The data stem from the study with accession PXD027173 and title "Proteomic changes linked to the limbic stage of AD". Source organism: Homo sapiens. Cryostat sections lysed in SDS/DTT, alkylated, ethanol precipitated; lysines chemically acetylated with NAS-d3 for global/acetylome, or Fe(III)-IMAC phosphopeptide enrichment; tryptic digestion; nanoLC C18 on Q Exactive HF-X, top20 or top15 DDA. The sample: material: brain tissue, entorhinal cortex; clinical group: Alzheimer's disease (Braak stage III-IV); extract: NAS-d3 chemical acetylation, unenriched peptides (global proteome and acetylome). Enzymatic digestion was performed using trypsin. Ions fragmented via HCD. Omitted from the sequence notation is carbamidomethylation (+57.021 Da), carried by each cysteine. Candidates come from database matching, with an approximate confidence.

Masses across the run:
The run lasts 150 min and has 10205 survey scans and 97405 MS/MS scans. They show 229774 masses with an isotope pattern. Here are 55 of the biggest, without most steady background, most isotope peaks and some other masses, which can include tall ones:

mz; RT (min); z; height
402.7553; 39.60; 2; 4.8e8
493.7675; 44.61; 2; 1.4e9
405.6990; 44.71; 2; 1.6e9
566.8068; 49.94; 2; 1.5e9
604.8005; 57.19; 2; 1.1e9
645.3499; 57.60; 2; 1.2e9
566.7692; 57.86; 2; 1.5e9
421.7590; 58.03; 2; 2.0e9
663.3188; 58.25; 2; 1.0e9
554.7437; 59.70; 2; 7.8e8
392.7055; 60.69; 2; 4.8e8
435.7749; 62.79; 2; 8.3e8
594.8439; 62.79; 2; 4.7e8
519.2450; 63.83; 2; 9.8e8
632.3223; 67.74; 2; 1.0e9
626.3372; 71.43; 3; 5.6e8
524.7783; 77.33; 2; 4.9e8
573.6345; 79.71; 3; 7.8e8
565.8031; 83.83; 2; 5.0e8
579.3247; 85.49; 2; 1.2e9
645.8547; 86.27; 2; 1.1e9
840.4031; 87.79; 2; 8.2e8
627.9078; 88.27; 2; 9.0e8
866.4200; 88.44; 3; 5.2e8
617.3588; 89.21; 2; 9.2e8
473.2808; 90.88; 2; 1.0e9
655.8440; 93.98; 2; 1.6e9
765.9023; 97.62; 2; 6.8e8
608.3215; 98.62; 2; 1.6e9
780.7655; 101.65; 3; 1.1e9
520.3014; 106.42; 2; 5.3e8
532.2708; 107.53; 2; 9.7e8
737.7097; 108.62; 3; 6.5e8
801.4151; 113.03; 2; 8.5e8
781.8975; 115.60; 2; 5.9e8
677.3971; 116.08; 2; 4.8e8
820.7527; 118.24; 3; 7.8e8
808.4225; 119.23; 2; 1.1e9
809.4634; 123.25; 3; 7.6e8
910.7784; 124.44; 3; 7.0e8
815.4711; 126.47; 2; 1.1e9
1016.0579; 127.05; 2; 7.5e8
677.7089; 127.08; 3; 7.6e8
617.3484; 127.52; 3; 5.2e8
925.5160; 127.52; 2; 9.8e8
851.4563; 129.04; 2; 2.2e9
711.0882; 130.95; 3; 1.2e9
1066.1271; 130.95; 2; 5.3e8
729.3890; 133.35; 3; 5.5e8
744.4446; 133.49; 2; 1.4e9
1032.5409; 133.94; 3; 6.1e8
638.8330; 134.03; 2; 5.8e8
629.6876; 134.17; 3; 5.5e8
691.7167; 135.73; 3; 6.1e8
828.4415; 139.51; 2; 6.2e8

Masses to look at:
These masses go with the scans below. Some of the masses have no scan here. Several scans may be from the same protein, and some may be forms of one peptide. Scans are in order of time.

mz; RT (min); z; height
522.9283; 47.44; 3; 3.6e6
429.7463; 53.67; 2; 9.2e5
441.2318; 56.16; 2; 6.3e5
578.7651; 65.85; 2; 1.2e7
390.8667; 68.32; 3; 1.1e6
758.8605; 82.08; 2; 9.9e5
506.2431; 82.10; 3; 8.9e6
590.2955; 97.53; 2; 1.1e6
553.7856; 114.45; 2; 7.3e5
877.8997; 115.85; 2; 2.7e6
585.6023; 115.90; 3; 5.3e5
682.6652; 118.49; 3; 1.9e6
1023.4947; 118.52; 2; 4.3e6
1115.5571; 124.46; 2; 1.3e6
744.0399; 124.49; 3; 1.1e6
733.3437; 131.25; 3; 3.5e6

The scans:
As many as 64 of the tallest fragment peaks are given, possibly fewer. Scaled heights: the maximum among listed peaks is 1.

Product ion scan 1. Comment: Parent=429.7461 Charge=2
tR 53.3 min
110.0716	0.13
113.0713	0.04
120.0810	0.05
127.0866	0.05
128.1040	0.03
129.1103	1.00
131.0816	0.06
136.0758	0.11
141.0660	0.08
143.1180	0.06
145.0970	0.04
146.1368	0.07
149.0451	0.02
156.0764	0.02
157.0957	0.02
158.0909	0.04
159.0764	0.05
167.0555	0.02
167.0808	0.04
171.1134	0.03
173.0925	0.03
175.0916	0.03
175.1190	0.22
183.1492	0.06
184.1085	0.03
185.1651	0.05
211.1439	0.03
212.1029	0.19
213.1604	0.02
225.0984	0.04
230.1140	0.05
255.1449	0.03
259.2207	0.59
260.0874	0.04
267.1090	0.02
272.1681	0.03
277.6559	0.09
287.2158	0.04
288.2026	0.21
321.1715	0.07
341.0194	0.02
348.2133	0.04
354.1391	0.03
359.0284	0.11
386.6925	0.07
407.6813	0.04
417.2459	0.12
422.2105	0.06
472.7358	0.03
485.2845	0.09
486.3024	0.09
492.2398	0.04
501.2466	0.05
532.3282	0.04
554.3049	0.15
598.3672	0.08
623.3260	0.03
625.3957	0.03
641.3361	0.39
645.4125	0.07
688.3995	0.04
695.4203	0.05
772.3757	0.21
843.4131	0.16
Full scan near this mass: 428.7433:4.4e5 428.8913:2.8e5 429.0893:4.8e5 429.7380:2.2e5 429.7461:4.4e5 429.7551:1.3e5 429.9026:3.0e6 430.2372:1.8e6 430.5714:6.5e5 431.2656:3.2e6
Candidate peptides: {"YPIVNPR": 0.90}
Annotated peaks:
imm. Y: 136.0758
y1-NH3: 158.0909
y1: 175.1190
y2-NH3: 255.1449
y2: 272.1681
y6^2: 348.2133
y4: 485.2845
y5: 598.3672
y6: 695.4203

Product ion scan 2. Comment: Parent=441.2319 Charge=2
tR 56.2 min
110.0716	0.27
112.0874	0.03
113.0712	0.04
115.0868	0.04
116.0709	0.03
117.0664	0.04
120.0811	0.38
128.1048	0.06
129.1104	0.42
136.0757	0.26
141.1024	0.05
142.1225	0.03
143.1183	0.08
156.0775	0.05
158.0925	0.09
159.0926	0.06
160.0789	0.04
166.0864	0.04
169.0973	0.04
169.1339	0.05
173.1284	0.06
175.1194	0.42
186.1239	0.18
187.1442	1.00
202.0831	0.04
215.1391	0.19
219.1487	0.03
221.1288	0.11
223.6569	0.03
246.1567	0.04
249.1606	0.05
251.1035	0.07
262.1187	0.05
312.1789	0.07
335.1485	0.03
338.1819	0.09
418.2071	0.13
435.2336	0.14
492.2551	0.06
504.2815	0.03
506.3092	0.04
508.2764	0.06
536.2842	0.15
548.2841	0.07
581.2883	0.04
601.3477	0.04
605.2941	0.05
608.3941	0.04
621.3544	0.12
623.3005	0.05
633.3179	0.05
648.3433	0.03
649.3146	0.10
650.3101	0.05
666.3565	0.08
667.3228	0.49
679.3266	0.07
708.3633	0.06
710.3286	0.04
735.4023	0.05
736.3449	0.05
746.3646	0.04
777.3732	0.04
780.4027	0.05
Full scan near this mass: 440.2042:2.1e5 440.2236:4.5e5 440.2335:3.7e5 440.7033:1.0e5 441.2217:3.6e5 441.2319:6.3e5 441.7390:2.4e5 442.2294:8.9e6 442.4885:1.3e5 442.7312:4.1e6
Candidate peptides: {"TLMTPYR": 0.99}
Annotated peaks:
imm. R-NH3: 112.0874
imm. Y: 136.0757
y1-NH3: 158.0925
y1: 175.1194
a2: 187.1442
b2: 215.1391
y2: 338.1819
y3-NH3: 418.2071
y3: 435.2336
y4: 536.2842
y5-H2O: 649.3146
y5: 667.3228
y6: 780.4027

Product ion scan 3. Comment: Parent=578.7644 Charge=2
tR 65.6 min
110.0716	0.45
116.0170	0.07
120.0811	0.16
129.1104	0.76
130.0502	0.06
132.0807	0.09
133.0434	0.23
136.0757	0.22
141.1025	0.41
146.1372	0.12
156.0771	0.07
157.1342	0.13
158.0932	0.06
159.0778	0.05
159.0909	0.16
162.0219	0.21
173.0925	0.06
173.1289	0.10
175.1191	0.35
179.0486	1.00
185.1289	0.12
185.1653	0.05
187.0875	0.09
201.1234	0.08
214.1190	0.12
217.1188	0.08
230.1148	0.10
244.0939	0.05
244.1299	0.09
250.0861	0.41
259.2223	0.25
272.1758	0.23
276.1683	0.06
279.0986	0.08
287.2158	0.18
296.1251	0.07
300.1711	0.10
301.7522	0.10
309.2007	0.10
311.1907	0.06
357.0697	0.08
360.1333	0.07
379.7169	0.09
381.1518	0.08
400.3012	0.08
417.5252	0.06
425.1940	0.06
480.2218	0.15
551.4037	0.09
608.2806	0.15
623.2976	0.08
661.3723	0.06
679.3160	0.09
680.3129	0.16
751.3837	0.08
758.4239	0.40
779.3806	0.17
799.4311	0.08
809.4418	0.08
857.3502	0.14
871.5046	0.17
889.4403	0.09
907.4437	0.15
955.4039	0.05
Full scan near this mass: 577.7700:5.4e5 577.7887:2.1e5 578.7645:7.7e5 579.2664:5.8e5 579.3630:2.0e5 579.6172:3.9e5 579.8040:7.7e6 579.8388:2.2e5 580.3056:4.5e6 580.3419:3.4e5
Candidate peptides: {"LWADHGVQAC": 0.99}
Annotated peaks:
imm. H: 110.0716
imm. C(cam): 133.0434
imm. W: 159.0909
y1: 179.0486
y2: 250.0861
a2: 272.1758
b2: 300.1711
y3-H2O: 360.1333
internal-ADHG: 381.1518
b5: 623.2976
b6: 680.3129
b7: 779.3806
y8: 857.3502
b8-H2O: 889.4403
b8: 907.4437

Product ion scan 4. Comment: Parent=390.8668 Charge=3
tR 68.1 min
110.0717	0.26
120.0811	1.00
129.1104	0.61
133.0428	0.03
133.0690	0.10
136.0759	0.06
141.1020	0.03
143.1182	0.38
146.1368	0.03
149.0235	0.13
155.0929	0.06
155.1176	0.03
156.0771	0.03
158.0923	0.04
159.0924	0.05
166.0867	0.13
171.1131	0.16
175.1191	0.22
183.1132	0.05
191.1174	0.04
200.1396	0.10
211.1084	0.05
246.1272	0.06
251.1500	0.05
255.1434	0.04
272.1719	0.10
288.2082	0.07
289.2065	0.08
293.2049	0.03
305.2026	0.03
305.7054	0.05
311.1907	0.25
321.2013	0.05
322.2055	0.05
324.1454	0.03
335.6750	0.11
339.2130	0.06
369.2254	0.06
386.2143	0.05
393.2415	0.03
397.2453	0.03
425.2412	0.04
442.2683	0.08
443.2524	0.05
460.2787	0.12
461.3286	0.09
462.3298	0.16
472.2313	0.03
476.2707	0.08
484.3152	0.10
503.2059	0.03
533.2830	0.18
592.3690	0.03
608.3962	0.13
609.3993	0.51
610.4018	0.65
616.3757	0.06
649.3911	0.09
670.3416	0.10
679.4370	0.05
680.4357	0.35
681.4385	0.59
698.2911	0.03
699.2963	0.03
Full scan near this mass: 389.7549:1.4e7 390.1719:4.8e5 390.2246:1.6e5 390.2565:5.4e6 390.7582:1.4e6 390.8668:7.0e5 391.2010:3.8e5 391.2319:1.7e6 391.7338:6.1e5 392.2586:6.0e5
Candidate peptides: {"NLCLHFNPR": 0.95}
Annotated peaks:
imm. H: 110.0717
imm. F: 120.0811
imm. C(cam): 133.0428
y1-NH3: 158.0923
y1: 175.1191
a2: 200.1396
b2-NH3: 211.1084
y2-NH3: 255.1434
y2: 272.1719
y5^2: 335.6750
y3: 386.2143
y7^2: 472.2313
y4: 533.2830
y5: 670.3416

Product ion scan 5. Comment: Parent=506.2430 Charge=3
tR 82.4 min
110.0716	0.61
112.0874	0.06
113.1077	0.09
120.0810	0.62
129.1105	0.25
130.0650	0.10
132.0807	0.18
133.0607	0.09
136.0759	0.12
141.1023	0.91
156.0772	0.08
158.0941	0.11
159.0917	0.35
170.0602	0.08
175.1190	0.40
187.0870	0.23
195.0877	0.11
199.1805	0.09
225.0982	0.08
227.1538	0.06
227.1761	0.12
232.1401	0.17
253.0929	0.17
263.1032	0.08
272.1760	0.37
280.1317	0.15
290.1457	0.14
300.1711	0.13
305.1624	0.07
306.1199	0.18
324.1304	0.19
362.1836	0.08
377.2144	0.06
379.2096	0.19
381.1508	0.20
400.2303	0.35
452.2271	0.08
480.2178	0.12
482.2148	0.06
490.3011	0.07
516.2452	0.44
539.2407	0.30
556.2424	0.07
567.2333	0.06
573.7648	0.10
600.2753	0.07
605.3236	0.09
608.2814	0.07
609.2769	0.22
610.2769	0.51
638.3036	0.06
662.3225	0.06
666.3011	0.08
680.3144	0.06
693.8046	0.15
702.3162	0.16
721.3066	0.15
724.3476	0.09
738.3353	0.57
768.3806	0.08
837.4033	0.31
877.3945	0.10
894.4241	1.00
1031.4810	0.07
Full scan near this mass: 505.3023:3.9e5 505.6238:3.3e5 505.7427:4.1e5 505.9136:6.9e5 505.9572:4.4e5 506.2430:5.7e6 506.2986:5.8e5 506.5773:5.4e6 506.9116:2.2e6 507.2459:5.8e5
Relative to scan 3, the neutral mass is about 360.19 Da heavier. Shared peaks include that scan's b2 and b6. Moved by the same mass: that scan's y1 to 539.2407 (y4 here), y2 to 610.2769 (y5 here).
Candidate peptides: {"LWADHGVQACFGR": 0.99}
Annotated peaks:
imm. H: 110.0716
imm. R-NH3: 112.0874
imm. F: 120.0810
y1-NH3: 158.0941
imm. W: 159.0917
y1: 175.1190
internal-HG: 195.0877
internal-DH-CO: 225.0982
y2: 232.1401
internal-DH: 253.0929
a2: 272.1760
b2: 300.1711
internal-ADH: 324.1304
y3-NH3: 362.1836
y3: 379.2096
internal-ADHG: 381.1508
y9^2: 516.2452
y4: 539.2407
y10^2: 573.7648
y11-H2O^2: 600.2753
y11^2: 609.2769
y5: 610.2769
b6: 680.3144
y12-NH3^2: 693.8046
y12^2: 702.3162
y6-NH3: 721.3066
y6: 738.3353
y7: 837.4033
y8-NH3: 877.3945
y8: 894.4241
y9: 1031.4810

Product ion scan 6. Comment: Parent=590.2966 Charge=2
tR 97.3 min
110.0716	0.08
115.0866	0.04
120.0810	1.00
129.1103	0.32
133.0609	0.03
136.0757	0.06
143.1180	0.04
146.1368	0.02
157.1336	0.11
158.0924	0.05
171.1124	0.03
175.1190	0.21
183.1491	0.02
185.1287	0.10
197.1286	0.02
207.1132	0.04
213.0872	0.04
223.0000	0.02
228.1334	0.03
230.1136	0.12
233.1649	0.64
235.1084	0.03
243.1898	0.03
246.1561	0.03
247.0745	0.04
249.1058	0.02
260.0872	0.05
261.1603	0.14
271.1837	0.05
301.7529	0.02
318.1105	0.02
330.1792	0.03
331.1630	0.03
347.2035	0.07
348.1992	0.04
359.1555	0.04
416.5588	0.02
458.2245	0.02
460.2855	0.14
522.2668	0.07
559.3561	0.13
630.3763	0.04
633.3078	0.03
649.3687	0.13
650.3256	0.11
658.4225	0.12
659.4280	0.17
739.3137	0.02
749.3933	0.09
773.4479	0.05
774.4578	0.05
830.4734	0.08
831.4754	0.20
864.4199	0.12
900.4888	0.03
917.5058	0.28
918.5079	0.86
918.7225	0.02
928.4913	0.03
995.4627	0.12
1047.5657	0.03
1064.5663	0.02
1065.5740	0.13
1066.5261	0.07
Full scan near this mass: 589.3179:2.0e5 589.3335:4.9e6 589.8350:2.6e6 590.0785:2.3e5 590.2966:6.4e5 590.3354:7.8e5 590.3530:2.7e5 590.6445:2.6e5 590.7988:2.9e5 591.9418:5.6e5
Candidate peptides: {"LAMDVQAFER": 0.99}
Annotated peaks:
imm. F: 120.0810
a2: 157.1336
y1-NH3: 158.0924
y1: 175.1190
b2: 185.1287
internal-AMD: 318.1105
y4: 522.2668
y5: 650.3256
y6: 749.3933
y7: 864.4199
y8: 995.4627

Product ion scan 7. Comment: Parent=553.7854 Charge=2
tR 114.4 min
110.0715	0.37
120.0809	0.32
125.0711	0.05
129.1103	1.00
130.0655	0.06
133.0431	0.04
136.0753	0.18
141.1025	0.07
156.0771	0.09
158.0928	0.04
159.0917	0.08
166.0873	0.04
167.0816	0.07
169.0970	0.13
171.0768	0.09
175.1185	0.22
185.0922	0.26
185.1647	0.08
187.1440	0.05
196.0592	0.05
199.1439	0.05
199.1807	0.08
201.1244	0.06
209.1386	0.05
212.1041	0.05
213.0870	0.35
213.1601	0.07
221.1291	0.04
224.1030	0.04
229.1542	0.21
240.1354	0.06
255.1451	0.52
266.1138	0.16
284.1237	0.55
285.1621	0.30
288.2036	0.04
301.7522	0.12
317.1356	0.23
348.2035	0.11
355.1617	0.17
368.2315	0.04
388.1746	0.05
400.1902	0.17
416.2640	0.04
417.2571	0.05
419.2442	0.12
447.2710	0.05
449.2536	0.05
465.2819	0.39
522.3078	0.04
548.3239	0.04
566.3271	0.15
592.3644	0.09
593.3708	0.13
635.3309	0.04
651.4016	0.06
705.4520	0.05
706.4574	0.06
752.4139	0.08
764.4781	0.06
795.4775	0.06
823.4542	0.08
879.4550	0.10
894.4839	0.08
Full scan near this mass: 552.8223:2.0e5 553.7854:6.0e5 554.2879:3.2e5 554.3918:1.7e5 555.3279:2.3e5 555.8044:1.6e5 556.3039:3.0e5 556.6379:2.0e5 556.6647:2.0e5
Candidate peptides: {"DPAAWTPLHV": 0.99}
Annotated peaks:
imm. H: 110.0715
imm. W: 159.0917
a2: 185.0922
b2: 213.0870
internal-PAA: 240.1354
y2: 255.1451
b3-H2O: 266.1138
b3: 284.1237
internal-PLH: 348.2035
b4: 355.1617
y3: 368.2315
y4-H2O: 447.2710
internal-TPLH: 449.2536
y4: 465.2819
y5-H2O: 548.3239
y5: 566.3271
y6: 752.4139
y7: 823.4542
y8: 894.4839

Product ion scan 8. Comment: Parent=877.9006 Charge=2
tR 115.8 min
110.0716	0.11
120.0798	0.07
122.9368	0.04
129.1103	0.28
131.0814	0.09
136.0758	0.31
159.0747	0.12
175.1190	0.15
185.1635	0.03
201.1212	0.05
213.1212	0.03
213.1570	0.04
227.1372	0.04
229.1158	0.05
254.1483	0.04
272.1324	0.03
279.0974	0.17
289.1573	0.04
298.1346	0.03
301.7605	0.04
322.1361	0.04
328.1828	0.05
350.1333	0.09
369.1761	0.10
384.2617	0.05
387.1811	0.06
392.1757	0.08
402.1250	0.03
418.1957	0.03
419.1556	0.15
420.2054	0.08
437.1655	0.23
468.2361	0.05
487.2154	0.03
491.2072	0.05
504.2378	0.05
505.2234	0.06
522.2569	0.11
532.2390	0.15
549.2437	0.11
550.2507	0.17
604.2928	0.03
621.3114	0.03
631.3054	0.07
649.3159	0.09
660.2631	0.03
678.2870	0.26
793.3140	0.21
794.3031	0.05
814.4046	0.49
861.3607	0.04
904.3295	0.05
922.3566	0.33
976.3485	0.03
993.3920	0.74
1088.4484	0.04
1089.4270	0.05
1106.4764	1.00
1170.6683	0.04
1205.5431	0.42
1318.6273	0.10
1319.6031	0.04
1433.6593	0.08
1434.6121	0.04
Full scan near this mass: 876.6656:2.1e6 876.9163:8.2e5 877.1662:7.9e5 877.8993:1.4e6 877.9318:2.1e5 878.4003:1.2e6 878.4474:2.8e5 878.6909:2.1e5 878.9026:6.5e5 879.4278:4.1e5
Candidate peptides: {"SAYDLVLAEDEEMNR": 0.99}
Annotated peaks:
a2: 131.0814
imm. Y: 136.0758
b2: 159.0747
y1: 175.1190
internal-DL-CO: 201.1212
internal-DL: 229.1158
y2-NH3: 272.1324
internal-YD: 279.0974
y2: 289.1573
b3: 322.1361
internal-AYD: 350.1333
b4-H2O: 419.1556
y3: 420.2054
b4: 437.1655
a5: 522.2569
b5-H2O: 532.2390
y4: 549.2437
b5: 550.2507
b6-H2O: 631.3054
b6: 649.3159
y5: 678.2870
y6: 793.3140
y7: 922.3566
y8: 993.3920
y9: 1106.4764
y10: 1205.5431
y11: 1318.6273
y12: 1433.6593

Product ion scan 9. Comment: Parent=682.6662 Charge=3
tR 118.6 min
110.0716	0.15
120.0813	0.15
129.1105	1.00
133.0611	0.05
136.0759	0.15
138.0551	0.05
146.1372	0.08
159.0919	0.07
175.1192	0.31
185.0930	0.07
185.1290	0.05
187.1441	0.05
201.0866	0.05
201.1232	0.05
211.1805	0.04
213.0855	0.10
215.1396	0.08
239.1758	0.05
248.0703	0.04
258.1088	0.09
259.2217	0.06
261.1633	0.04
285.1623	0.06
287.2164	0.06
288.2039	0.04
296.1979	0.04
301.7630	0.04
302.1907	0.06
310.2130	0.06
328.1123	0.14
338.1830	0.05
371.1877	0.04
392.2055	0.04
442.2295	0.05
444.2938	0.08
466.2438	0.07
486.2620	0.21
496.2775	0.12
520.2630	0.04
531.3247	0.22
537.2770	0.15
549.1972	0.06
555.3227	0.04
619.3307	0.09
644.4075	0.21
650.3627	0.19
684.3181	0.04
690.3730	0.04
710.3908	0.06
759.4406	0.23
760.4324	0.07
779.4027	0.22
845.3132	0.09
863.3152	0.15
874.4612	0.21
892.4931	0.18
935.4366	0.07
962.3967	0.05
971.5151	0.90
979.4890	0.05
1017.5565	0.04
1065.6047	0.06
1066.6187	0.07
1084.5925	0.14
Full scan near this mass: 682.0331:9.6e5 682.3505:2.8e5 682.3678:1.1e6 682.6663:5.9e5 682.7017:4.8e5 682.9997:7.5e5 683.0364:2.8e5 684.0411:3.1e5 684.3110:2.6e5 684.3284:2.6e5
Candidate peptides: {"SCTAEEQGVLPDDLSGVIR": 0.99}
Annotated peaks:
y1: 175.1192
b2: 248.0703
y2: 288.2039
internal-VLP: 310.2130
internal-PDD: 328.1123
y4: 444.2938
y9^2: 486.2620
y5: 531.3247
b5: 549.1972
y6: 644.4075
y7: 759.4406
b8-H2O: 845.3132
b8: 863.3152
y8: 874.4612
b9: 962.3967
y9: 971.5151
y10: 1084.5925

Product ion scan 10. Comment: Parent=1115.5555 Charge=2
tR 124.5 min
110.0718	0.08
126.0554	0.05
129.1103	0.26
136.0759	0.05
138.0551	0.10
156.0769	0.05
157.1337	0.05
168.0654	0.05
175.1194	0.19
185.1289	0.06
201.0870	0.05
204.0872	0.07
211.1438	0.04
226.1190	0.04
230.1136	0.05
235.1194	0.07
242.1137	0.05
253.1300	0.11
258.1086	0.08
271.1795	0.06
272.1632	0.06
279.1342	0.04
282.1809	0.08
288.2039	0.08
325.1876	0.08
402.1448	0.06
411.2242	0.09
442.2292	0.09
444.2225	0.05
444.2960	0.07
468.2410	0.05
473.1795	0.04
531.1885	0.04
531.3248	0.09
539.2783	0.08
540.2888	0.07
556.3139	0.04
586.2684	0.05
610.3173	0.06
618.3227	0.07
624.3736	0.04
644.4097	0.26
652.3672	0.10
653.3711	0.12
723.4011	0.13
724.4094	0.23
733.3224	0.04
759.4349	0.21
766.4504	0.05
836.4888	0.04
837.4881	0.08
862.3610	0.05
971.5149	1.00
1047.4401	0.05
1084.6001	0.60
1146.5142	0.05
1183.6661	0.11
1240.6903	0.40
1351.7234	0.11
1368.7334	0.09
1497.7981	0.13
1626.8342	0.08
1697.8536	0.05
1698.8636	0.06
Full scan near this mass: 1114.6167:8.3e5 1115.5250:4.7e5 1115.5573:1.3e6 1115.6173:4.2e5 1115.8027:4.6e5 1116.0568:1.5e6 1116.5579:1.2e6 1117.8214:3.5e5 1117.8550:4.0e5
Compared with scan 9, the neutral mass is about 184.12 Da heavier. Shared peaks include scan 9's y1, y2, y4, y5, y6, y7, y9 and y10. Moved by the same mass: scan 9's b5 to 733.3224 (b7 here), b8 to 1047.4401 (b10 here), b9 to 1146.5142 (b11 here).
Candidate peptides: {"ALSCTAEEQGVLPDDLSGVIR": 0.99}
Annotated peaks:
a2: 157.1337
y1: 175.1194
b2: 185.1289
internal-AE: 201.0870
internal-LP: 211.1438
internal-EQ-CO: 230.1136
internal-EQ: 258.1086
y2-NH3: 271.1795
b3: 272.1632
y2: 288.2039
y4: 444.2960
y5: 531.3248
b6-H2O: 586.2684
y6: 644.4097
b7: 733.3224
y7: 759.4349
b8: 862.3610
y9: 971.5149
b10: 1047.4401
y10: 1084.6001
b11: 1146.5142
y11: 1183.6661
y12: 1240.6903
y13-NH3: 1351.7234
y13: 1368.7334
y14: 1497.7981
y15: 1626.8342
y16: 1697.8536
y16 iso1: 1698.8636

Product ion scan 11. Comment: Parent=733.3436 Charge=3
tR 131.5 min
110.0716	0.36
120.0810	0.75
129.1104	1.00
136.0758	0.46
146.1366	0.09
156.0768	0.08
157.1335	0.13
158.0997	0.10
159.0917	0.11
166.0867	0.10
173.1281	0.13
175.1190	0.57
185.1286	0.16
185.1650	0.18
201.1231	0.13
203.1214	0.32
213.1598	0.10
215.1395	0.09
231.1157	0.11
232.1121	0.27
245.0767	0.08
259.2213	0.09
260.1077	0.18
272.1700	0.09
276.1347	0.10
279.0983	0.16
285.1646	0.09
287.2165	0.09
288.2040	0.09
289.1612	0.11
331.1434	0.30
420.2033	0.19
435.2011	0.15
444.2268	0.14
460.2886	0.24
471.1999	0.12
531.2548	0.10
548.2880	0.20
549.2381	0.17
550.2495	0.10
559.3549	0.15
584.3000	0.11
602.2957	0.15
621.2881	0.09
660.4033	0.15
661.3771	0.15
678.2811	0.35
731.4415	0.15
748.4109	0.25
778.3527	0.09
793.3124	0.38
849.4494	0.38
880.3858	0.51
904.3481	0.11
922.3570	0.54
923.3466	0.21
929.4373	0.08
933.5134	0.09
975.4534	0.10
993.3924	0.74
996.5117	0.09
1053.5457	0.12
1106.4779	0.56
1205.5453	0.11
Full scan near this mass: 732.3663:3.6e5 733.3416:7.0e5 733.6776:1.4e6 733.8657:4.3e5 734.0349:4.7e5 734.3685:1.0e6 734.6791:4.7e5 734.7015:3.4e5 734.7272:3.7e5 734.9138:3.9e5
Against scan 8, the neutral mass is about 443.22 Da heavier. Recurring here: scan 8's y2, y3, y5, y6, y7, y8, y9 and y10. Shifted by that mass: that scan's b2 to 602.2957 (b6 here), b4 to 880.3858 (b8 here).
Candidate peptides: {"CVALSAYDLVLAEDEEMNR": 0.99}
Annotated peaks:
imm. Y: 136.0758
internal-AL-CO: 157.1335
internal-LS-CO: 173.1281
y1: 175.1190
internal-AL: 185.1286
internal-LV-CO: 185.1650
internal-LS: 201.1231
internal-LV: 213.1598
a2: 232.1121
internal-ED: 245.0767
b2: 260.1077
internal-YD: 279.0983
y2: 289.1612
b3: 331.1434
y3: 420.2033
b4: 444.2268
b5: 531.2548
b6: 602.2957
y5: 678.2811
y6: 793.3124
b8: 880.3858
y7-H2O: 904.3481
y7: 922.3570
b9-H2O: 975.4534
y8: 993.3924
y9: 1106.4779
y10: 1205.5453

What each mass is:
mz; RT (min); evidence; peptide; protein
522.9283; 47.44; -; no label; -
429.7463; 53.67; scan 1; YPIVNPR; HAPLN4
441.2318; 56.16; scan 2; TLMTPYR; NSMF
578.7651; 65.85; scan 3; LWADHGVQAC; GNAI2
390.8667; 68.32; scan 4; NLCLHFNPR; LGALS1
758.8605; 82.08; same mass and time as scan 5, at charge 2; LWADHGVQACFGR; GNAI2
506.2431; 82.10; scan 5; LWADHGVQACFGR; GNAI2
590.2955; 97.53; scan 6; LAMDVQAFER; PRKAR2B
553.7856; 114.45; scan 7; DPAAWTPLHV; HAPLN4
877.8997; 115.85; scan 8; SAYDLVLAEDEEMNR; GNAI2
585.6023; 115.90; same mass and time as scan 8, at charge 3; SAYDLVLAEDEEMNR; GNAI2
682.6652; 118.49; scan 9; SCTAEEQGVLPDDLSGVIR; GNAI2
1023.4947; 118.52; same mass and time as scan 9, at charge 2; SCTAEEQGVLPDDLSGVIR; GNAI2
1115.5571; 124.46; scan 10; ALSCTAEEQGVLPDDLSGVIR; GNAI2
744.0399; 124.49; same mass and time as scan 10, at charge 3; ALSCTAEEQGVLPDDLSGVIR; GNAI2
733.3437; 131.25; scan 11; CVALSAYDLVLAEDEEMNR; GNAI2

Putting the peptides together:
- Scans 1 and 7: 2 peptides of Hyaluronan and proteoglycan link protein 4 (HAPLN4, Q86UW8). These scans cover residues 330-336 and 393-402 of its 402 residues.
- Scans 3, 5, 8, 9, 10 and 11: 6 peptides of Guanine nucleotide-binding protein G(i) subunit alpha-2 (GNAI2, P04899). These scans cover residues 109-129, 131-143 and 225-243 of its 355 residues.